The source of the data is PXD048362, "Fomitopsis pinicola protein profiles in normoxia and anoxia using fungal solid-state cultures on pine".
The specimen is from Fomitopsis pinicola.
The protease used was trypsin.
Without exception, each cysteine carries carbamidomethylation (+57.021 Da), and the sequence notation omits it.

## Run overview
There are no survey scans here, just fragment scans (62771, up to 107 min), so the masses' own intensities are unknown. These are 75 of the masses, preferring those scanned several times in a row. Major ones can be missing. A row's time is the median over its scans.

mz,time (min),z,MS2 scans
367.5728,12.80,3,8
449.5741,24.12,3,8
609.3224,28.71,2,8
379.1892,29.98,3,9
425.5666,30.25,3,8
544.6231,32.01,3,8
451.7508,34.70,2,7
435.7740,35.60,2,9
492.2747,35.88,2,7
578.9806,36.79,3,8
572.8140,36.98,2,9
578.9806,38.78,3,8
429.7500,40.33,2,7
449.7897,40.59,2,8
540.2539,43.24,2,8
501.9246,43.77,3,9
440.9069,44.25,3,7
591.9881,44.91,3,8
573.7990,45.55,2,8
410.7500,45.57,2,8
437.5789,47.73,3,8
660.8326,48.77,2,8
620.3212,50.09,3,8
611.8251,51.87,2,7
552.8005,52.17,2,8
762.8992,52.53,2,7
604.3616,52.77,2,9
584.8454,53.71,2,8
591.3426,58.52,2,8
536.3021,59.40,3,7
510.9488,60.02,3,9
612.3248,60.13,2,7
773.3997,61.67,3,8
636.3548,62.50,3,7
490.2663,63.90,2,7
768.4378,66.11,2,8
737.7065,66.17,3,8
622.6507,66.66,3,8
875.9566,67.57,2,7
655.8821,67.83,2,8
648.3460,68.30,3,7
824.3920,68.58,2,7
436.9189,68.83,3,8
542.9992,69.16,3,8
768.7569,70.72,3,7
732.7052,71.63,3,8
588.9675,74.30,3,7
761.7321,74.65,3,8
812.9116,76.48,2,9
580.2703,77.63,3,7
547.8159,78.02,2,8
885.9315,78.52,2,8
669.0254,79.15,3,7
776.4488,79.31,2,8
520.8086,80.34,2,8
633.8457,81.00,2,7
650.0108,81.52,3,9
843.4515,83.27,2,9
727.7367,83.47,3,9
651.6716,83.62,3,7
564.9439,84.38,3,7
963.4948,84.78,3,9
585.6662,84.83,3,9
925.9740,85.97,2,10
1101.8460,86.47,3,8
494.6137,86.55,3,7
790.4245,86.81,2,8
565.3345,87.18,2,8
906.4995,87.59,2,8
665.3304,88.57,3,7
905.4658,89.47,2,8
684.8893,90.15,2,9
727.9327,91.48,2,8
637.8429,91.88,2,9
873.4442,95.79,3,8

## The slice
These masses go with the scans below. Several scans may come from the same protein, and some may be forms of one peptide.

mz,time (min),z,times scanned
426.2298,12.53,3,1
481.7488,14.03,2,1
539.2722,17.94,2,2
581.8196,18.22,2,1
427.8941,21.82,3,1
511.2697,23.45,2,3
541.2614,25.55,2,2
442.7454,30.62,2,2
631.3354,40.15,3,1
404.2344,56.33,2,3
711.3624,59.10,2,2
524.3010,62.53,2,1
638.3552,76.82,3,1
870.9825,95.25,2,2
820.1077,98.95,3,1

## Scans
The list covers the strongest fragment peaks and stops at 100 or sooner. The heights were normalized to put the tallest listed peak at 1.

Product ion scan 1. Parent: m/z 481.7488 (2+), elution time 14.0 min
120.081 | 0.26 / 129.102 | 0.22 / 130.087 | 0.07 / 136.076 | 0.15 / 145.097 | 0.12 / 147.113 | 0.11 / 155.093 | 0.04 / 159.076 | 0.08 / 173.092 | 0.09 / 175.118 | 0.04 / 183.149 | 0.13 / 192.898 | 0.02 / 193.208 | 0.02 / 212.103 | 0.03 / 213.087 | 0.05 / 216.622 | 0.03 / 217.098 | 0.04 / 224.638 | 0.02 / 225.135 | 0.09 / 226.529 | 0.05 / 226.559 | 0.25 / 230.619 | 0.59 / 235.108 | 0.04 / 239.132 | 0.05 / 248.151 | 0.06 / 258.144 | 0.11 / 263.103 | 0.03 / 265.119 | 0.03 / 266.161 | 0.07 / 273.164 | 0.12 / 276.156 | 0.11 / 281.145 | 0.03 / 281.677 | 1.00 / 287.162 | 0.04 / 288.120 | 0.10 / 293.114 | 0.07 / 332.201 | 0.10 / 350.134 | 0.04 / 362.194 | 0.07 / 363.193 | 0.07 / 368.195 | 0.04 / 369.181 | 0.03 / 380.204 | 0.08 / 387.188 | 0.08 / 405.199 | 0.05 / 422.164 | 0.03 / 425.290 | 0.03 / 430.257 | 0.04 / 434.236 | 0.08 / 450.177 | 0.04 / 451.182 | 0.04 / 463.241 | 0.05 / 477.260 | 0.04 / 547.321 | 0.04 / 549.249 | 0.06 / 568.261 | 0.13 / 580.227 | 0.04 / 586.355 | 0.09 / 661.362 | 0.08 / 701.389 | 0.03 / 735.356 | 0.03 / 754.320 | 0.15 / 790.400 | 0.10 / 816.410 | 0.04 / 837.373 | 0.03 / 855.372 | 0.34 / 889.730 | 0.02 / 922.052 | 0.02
Proposed peptide: TAENLATSR
Estimated probability: 90%
Source protein: Mg-dependent DNase (FOMPIDRAFT_1036195, S8FJ95, Fomitopsis schrenkii)
Fragment matches: 145.097 is a2, 790.400 is y7, 173.092 is b2, 387.188 is y7-NH3++, 661.362 is y6, 434.236 is y4, 363.193 is y3, 547.321 is y5, 175.118 is y1
Likely interfering peptide: HKNPITGEYEEK (3+), giving 147.113 is y1, 266.161 is b2, 276.156 is y2, 380.204 is b3, 405.199 is y3, 568.261 is y4, 754.320 is y6, 855.372 is y7

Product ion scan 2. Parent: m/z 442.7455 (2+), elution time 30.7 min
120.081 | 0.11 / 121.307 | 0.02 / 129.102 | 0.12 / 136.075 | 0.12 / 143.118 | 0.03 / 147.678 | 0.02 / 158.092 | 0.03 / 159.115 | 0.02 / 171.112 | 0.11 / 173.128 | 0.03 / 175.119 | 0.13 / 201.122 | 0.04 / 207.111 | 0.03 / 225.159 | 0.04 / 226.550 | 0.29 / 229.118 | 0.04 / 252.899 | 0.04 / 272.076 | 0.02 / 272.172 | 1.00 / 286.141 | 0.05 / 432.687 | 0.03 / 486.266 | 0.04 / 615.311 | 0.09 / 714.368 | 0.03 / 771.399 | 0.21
Proposed peptide: IGVEVDPR
Estimated probability: 99%
Source protein: Dihydrolipoyl dehydrogenase (FOMPIDRAFT_1026419, S8DJU4, Fomitopsis schrenkii)
Fragment matches: 272.172 is y2, 771.399 is y7, 175.119 is y1, 171.112 is b2, 615.311 is y5, 286.141 is internal GVE, 229.118 is internal VE, 486.266 is y4, 201.122 is internal VE-CO, 143.118 is a2, 158.092 is y1-NH3

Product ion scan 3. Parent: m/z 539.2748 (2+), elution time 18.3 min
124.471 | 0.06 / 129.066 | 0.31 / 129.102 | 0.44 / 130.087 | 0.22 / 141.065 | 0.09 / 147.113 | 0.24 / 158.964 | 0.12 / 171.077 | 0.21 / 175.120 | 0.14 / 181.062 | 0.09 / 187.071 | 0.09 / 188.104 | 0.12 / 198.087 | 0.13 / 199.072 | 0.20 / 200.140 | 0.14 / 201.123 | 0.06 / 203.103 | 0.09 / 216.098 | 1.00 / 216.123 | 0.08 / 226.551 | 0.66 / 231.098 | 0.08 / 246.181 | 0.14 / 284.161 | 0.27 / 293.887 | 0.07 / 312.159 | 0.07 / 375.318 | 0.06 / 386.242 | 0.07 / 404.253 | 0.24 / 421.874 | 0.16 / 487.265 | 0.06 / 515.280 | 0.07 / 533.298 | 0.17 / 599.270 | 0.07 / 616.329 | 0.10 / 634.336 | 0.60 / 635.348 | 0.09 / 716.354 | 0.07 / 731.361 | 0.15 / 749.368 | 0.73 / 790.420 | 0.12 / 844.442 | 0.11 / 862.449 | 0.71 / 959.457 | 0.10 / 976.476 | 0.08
Proposed peptide: TNLDTEGTVK
Estimated probability: 99%
Source protein: Dihydrolipoyl dehydrogenase (FOMPIDRAFT_1026419, S8DJU4, Fomitopsis schrenkii)
Fragment matches: 216.098 is b2, 749.368 is y7, 862.449 is y8, 634.336 is y6, 129.102 is y1-H2O, 404.253 is y4, 147.113 is y1, 130.087 is y1-NH3, 199.072 is b2-NH3, 533.298 is y5, 731.361 is y7-H2O, 246.181 is y2, 198.087 is b2-H2O, 188.104 is a2, 844.442 is y8-H2O, 616.329 is y6-H2O, 959.457 is y9-NH3, 203.103 is internal TE-CO, 187.071 is internal EG, 231.098 is internal TE, 976.476 is y9, 312.159 is b3-NH3, 515.280 is y5-H2O, 386.242 is y4-H2O, 201.123 is internal TV

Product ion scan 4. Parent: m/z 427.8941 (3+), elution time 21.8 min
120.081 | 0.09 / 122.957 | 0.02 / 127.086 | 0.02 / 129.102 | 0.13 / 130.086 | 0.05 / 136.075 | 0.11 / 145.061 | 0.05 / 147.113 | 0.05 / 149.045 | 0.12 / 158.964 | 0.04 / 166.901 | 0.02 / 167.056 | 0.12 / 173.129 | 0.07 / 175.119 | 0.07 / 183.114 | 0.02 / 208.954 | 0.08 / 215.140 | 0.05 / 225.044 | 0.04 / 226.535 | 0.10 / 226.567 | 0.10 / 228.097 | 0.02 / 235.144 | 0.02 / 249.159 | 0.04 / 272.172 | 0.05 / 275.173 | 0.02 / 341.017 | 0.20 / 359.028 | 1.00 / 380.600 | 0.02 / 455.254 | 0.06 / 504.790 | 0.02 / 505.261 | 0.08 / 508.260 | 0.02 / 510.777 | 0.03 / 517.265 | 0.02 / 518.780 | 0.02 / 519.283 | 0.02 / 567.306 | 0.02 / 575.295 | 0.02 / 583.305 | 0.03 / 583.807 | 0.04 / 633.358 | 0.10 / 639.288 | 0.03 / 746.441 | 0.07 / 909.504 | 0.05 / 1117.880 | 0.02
Proposed peptide: DGTVYLKTEGAK
Estimated probability: 99%
Source protein: Dihydrolipoyl dehydrogenase (FOMPIDRAFT_1026419, S8DJU4, Fomitopsis schrenkii)
Fragment matches: 129.102 is y1-H2O, 136.075 is Y immonium, 633.358 is y6, 505.261 is y5, 746.441 is y7, 455.254 is y8++, 909.504 is y8, 147.113 is y1, 130.086 is y1-NH3, 145.061 is a2, 275.173 is y3, 504.790 is y9++

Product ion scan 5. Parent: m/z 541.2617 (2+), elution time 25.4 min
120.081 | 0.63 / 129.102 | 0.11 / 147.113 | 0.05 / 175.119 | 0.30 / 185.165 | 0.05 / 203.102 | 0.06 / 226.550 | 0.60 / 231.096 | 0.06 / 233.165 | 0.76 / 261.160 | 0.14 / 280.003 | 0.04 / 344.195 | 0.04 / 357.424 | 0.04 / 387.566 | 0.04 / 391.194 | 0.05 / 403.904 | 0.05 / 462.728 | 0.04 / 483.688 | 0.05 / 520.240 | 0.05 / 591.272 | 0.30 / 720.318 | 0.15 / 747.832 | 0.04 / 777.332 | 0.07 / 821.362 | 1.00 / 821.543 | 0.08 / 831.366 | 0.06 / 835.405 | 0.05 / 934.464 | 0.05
Proposed peptide: FITEAETDR
Estimated probability: 99%
Source protein: Dihydrolipoyl dehydrogenase (FOMPIDRAFT_1026419, S8DJU4, Fomitopsis schrenkii)
Fragment matches: 821.362 is y7, 233.165 is a2, 120.081 is F immonium, 175.119 is y1, 591.272 is y5, 720.318 is y6, 261.160 is b2, 203.102 is internal TE-CO, 231.096 is internal TE, 391.194 is y3, 520.240 is y4, 934.464 is y8, 344.195 is b3-H2O

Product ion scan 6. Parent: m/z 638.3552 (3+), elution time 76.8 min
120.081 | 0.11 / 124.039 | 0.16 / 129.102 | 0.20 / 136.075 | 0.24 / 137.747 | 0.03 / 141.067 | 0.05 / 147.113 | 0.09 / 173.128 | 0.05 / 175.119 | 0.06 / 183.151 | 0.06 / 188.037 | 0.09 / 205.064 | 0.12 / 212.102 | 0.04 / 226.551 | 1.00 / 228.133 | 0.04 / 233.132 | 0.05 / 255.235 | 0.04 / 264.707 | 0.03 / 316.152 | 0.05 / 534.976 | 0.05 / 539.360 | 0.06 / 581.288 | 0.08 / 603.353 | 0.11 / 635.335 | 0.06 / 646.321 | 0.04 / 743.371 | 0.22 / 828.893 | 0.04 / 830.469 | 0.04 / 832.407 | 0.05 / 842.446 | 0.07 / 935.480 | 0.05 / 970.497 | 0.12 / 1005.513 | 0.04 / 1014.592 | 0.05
Proposed peptide: RGIDVSDVQLNLPVM(ox)LK
Estimated probability: 90%
Source protein: Dihydrolipoyl dehydrogenase (FOMPIDRAFT_1026419, S8DJU4, Fomitopsis schrenkii)
Fragment matches: 743.371 is b7, 129.102 is y1-H2O, 970.497 is b9, 603.353 is y5, 147.113 is y1, 842.446 is b8, 539.360 is y5-CH4SO

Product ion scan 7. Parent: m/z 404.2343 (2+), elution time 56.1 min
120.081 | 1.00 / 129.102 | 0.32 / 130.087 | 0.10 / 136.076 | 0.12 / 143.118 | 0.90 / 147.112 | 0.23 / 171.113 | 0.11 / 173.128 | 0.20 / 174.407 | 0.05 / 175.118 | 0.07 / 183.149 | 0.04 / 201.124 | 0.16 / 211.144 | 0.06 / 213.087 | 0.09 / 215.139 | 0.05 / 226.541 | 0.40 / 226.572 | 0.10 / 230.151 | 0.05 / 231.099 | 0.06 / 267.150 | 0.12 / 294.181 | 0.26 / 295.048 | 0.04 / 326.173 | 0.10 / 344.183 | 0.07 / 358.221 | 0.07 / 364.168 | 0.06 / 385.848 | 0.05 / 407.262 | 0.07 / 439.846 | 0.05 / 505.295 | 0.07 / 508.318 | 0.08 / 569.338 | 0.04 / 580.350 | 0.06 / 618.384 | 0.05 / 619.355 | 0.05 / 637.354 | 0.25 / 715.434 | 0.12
Proposed peptide: GIETLFK
Estimated probability: 85%
Next best: another sequence or form, 15%
Source protein: Dihydrolipoyl dehydrogenase (FOMPIDRAFT_1026419, S8DJU4, Fomitopsis schrenkii)
Fragment matches: 120.081 is F immonium, 143.118 is a2, 129.102 is y1-H2O, 294.181 is y2, 637.354 is y5, 147.112 is y1, 171.113 is b2, 326.173 is internal IET-H2O, 130.087 is y1-NH3, 213.087 is internal ET-H2O, 508.318 is y4, 407.262 is y3, 344.183 is internal IET, 231.099 is internal ET, 215.139 is internal TL

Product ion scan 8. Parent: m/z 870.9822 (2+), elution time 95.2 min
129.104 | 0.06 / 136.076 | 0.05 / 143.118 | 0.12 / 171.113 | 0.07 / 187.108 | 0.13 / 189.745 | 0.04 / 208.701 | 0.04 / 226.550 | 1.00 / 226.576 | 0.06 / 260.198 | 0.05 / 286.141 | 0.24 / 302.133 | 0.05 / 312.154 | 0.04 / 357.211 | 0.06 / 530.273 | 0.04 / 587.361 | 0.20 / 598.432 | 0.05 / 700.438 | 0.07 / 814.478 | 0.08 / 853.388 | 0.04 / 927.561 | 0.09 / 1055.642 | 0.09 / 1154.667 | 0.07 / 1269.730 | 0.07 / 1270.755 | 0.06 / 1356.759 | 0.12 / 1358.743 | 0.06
Proposed peptide: GIDVSDVQLNLPVMLK
Estimated probability: 99%
Source protein: Dihydrolipoyl dehydrogenase (FOMPIDRAFT_1026419, S8DJU4, Fomitopsis schrenkii)
Fragment matches: 286.141 is b3, 587.361 is y5, 1356.759 is y12, 143.118 is a2, 927.561 is y8, 1055.642 is y9, 814.478 is y7, 171.113 is b2, 700.438 is y6, 1269.730 is y11, 129.104 is y1-H2O, 260.198 is y2, 302.133 is internal DVS

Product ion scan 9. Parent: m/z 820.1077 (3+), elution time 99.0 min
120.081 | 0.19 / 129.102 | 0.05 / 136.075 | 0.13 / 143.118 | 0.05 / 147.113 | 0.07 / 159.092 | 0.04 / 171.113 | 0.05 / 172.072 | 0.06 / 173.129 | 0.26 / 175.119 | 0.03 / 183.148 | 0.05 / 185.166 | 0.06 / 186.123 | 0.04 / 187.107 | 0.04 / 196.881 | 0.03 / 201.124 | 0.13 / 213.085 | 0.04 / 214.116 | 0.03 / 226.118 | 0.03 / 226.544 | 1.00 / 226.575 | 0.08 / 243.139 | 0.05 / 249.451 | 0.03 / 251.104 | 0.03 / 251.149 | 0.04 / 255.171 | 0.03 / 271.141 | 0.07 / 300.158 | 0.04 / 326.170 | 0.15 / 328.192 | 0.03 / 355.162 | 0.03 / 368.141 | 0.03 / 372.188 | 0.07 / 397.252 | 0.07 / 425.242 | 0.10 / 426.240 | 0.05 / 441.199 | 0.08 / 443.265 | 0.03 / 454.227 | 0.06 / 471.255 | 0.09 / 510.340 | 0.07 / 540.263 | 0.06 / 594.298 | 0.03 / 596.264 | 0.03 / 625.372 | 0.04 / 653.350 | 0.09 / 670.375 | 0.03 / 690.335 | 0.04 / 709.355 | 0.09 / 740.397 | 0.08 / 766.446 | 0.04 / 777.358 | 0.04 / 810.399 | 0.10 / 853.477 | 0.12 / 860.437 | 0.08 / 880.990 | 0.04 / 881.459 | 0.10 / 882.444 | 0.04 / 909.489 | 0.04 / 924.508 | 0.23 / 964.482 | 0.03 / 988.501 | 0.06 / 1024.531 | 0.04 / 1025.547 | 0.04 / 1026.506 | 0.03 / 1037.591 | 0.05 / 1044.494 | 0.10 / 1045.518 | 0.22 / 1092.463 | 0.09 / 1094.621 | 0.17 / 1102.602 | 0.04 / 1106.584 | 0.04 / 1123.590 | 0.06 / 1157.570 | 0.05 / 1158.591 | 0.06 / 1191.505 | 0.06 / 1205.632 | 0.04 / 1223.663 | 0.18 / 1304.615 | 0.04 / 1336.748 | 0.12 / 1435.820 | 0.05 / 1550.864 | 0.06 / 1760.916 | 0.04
Proposed peptide: LGAEVTVIEFLGAIGGAGIDEEVAK
Estimated probability: 90%
Source protein: Dihydrolipoyl dehydrogenase (FOMPIDRAFT_1026419, S8DJU4, Fomitopsis schrenkii)
Fragment matches: 1045.518 is y11, 120.081 is F immonium, 201.124 is y2-NH3, 860.437 is y8, 147.113 is y1, 1158.591 is y12, 988.501 is y10, 129.102 is y1-H2O, 143.118 is a2, 171.113 is b2, 690.335 is y6, 670.375 is b7

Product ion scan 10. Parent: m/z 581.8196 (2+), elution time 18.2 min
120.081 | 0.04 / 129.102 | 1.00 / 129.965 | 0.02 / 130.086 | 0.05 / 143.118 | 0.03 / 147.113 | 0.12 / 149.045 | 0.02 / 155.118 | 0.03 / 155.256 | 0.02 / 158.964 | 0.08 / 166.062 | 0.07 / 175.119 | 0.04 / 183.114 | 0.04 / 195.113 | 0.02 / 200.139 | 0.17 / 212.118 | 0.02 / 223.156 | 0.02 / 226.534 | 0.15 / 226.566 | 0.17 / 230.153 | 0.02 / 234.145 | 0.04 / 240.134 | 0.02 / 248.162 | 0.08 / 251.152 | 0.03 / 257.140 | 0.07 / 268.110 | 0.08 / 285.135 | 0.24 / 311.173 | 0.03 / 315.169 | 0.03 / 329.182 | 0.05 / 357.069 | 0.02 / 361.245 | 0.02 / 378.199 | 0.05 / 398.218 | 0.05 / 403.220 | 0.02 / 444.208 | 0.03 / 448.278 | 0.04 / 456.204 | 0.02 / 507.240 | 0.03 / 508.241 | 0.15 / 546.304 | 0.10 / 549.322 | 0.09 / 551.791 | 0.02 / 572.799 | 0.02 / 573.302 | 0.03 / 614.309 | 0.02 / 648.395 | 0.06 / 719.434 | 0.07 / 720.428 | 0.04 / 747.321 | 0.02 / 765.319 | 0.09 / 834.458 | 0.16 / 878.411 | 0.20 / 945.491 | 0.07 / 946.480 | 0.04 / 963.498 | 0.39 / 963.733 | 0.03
Proposed peptide: AKEDAVTSLTK
Estimated probability: 99%
Source protein: Dihydrolipoyl dehydrogenase (FOMPIDRAFT_1026419, S8DJU4, Fomitopsis schrenkii)
Fragment matches: 129.102 is y1-H2O, 963.498 is y9, 200.139 is b2, 834.458 is y8, 147.113 is y1, 546.304 is y10++, 549.322 is y5, 248.162 is y2, 945.491 is y9-H2O, 719.434 is y7, 648.395 is y6, 130.086 is y1-NH3, 329.182 is b3, 448.278 is y4, 946.480 is y9-NH3, 183.114 is b2-NH3, 444.208 is b4, 311.173 is b3-H2O, 573.302 is parent-NH3++, 403.220 is internal TSLT, 614.309 is b6, 361.245 is y3, 230.153 is y2-H2O

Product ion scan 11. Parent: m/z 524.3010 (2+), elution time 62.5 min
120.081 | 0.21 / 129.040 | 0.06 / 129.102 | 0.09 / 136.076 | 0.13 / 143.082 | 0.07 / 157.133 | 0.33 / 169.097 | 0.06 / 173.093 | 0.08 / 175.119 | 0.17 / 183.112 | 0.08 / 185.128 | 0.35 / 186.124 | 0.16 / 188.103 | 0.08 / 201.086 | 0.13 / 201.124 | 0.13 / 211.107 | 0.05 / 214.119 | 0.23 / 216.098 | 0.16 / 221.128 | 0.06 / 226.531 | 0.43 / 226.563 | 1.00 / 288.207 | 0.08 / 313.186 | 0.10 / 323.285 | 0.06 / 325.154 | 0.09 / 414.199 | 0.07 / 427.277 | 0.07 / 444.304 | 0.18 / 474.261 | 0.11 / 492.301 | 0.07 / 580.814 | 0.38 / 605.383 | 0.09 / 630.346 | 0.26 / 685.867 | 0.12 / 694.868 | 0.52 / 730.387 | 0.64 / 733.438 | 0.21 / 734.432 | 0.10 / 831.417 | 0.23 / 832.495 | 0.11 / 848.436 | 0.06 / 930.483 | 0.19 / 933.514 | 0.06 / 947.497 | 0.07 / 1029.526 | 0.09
Proposed peptide: NTVQLFGLR
Estimated probability: 90%
Source protein: Mg-dependent DNase (FOMPIDRAFT_1036195, S8FJ95, Fomitopsis schrenkii)
Fragment matches: 733.438 is y6, 120.081 is F immonium, 175.119 is y1, 216.098 is b2, 832.495 is y7, 605.383 is y5, 188.103 is a2, 288.207 is y2, 492.301 is y4

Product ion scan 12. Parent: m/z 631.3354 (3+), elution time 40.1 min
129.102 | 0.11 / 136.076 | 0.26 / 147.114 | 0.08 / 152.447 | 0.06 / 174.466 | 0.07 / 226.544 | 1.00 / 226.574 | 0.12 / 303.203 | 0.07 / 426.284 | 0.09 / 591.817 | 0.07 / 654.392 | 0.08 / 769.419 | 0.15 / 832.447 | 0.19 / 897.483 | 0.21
Proposed peptide: GRIVIDDQYNTSVQGVK
Estimated probability: 90%
Source protein: Dihydrolipoyl dehydrogenase (FOMPIDRAFT_1026419, S8DJU4, Fomitopsis schrenkii)
Fragment matches: 136.076 is Y immonium, 897.483 is b8, 832.447 is y8, 769.419 is b7, 129.102 is y1-H2O, 426.284 is b4, 147.114 is y1, 654.392 is b6, 303.203 is y3

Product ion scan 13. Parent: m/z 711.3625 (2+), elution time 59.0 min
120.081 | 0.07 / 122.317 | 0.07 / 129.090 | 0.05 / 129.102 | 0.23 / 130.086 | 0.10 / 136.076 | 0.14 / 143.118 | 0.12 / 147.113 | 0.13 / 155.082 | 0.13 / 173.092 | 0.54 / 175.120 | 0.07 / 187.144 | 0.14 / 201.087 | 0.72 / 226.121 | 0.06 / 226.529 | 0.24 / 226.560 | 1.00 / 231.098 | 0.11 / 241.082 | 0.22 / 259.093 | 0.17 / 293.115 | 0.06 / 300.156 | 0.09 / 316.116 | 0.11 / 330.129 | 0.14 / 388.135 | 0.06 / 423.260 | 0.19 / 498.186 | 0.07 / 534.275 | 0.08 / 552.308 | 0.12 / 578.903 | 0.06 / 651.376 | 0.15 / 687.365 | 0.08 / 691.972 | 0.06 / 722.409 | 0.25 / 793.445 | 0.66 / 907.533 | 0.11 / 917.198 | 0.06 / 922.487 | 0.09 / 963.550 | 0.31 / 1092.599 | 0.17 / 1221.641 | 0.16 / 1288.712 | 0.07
Proposed peptide: AEEEGIAAVEYIK
Estimated probability: 99%
Source protein: Dihydrolipoyl dehydrogenase (FOMPIDRAFT_1026419, S8DJU4, Fomitopsis schrenkii)
Fragment matches: 201.087 is b2, 793.445 is y7, 173.092 is a2, 963.550 is y9, 722.409 is y6, 129.102 is y1-H2O, 241.082 is internal EE-H2O, 423.260 is y3, 1092.599 is y10, 259.093 is internal EE, 1221.641 is y11, 651.376 is y5, 330.129 is b3, 136.076 is Y immonium, 147.113 is y1, 552.308 is y4, 316.116 is internal EEG, 231.098 is internal EE-CO, 130.086 is y1-NH3, 300.156 is internal EGI, 498.186 is b5-H2O, 388.135 is internal EEE, 293.115 is internal EY

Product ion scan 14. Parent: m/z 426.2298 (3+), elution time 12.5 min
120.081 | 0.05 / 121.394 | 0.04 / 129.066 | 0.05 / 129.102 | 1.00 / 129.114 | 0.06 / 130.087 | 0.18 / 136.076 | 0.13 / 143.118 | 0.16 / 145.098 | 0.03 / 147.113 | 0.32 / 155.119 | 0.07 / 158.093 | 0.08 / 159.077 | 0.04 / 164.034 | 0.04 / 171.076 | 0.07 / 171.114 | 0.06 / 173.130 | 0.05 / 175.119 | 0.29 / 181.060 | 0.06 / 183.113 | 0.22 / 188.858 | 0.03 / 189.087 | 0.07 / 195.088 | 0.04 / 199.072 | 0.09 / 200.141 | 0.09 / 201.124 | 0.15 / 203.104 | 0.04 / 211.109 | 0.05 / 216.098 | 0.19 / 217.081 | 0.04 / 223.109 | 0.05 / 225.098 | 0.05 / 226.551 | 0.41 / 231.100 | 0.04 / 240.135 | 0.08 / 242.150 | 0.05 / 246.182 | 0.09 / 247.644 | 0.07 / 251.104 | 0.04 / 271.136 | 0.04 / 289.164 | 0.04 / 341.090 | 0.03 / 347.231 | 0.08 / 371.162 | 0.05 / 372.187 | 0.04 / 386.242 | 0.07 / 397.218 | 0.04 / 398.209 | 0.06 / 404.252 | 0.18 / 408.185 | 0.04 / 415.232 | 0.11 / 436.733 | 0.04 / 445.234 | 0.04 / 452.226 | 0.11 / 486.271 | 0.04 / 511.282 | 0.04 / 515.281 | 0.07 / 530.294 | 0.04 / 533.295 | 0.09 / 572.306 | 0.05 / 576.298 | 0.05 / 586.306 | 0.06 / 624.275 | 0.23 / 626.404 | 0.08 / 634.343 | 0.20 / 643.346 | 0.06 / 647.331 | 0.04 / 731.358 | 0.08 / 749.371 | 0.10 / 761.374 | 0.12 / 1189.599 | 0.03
Relative to scan 3, the neutral mass is about 199.13 Da heavier. Shared peaks include that scan's y1, y2, y4, y5, y6 and y7. Shifted by that mass: that scan's b2 to 415.232 (b4 here).
Proposed peptide: AKTNLDTEGTVK
Estimated probability: 99%
Source protein: Dihydrolipoyl dehydrogenase (FOMPIDRAFT_1026419, S8DJU4, Fomitopsis schrenkii)
Fragment matches: 129.102 is y1-H2O, 147.113 is y1, 183.113 is b2-NH3, 634.343 is y6, 130.087 is y1-NH3, 404.252 is y4, 415.232 is b4, 749.371 is y7, 533.295 is y5, 200.141 is b2, 246.182 is y2, 347.231 is y3, 731.358 is y7-H2O, 386.242 is y4-H2O, 515.281 is y5-H2O, 398.209 is b4-NH3, 643.346 is b6, 397.218 is b4-H2O

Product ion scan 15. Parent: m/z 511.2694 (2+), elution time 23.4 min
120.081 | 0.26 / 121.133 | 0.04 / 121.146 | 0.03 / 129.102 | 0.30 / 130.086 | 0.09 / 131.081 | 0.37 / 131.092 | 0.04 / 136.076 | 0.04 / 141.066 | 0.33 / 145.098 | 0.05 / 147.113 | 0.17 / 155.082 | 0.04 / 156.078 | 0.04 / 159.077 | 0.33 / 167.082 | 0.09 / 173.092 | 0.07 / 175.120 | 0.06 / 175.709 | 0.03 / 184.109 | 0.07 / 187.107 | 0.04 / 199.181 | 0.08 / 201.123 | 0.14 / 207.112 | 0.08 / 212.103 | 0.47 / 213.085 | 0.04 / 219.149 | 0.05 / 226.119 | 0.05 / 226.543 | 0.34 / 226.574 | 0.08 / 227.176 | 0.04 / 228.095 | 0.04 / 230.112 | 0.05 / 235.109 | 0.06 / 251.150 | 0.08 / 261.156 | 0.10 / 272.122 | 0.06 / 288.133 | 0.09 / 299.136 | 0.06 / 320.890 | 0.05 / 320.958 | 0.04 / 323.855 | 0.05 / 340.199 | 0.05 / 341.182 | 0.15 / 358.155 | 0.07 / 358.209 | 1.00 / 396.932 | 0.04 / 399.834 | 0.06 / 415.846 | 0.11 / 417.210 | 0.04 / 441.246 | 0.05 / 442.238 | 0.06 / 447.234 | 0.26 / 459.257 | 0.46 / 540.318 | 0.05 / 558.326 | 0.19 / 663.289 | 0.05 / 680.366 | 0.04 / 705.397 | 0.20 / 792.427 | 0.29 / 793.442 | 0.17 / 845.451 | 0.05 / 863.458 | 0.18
Proposed peptide: GTASFVTPNK
Estimated probability: 99%
Source protein: Dihydrolipoyl dehydrogenase (FOMPIDRAFT_1026419, S8DJU4, Fomitopsis schrenkii)
Fragment matches: 358.209 is y3, 212.103 is b3-H2O, 459.257 is y4, 131.081 is a2, 141.066 is b2-H2O, 159.077 is b2, 129.102 is y1-H2O, 792.427 is y7, 120.081 is F immonium, 705.397 is y6, 558.326 is y5, 863.458 is y8, 147.113 is y1, 341.182 is y3-NH3, 201.123 is internal VT, 261.156 is y2, 130.086 is y1-NH3, 207.112 is internal SF-CO, 173.092 is internal TA, 299.136 is b4-H2O, 235.109 is internal SF, 845.451 is y8-H2O, 540.318 is y5-H2O, 441.246 is y4-H2O, 340.199 is y3-H2O, 145.098 is internal TA-CO, 230.112 is b3, 155.082 is internal TA-H2O

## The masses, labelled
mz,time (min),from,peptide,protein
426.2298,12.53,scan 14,AKTNLDTEGTVK,Dihydrolipoyl dehydrogenase (S8DJU4)
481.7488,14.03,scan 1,TAENLATSR,Mg-dependent DNase (S8FJ95)
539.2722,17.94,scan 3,TNLDTEGTVK,Dihydrolipoyl dehydrogenase (S8DJU4)
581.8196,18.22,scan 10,AKEDAVTSLTK,Dihydrolipoyl dehydrogenase (S8DJU4)
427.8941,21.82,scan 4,DGTVYLKTEGAK,Dihydrolipoyl dehydrogenase (S8DJU4)
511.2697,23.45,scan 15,GTASFVTPNK,Dihydrolipoyl dehydrogenase (S8DJU4)
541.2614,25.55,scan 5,FITEAETDR,Dihydrolipoyl dehydrogenase (S8DJU4)
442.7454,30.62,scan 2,IGVEVDPR,Dihydrolipoyl dehydrogenase (S8DJU4)
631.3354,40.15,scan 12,GRIVIDDQYNTSVQGVK,Dihydrolipoyl dehydrogenase (S8DJU4)
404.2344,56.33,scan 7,GIETLFK,Dihydrolipoyl dehydrogenase (S8DJU4)
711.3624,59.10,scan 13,AEEEGIAAVEYIK,Dihydrolipoyl dehydrogenase (S8DJU4)
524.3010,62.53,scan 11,NTVQLFGLR,Mg-dependent DNase (S8FJ95)
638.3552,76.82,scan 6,RGIDVSDVQLNLPVM(ox)LK,Dihydrolipoyl dehydrogenase (S8DJU4)
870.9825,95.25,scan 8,GIDVSDVQLNLPVMLK,Dihydrolipoyl dehydrogenase (S8DJU4)
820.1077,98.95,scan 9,LGAEVTVIEFLGAIGGAGIDEEVAK,Dihydrolipoyl dehydrogenase (S8DJU4)

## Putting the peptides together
- Scans 1 and 11: 2 peptides of Mg-dependent DNase (FOMPIDRAFT_1036195, S8FJ95, Fomitopsis schrenkii). These scans cover residues 228-236 and 326-334 of its 338 residues.
- Scans 2, 3, 4, 5, 6, 7, 8, 9, 10, 12, 13, 14 and 15: 13 peptides of Dihydrolipoyl dehydrogenase (FOMPIDRAFT_1026419, S8DJU4, Fomitopsis schrenkii). These scans cover residues 104-138, 147-156, 232-256, 282-293, 323-347, 362-374 and 425-445 of its 505 residues.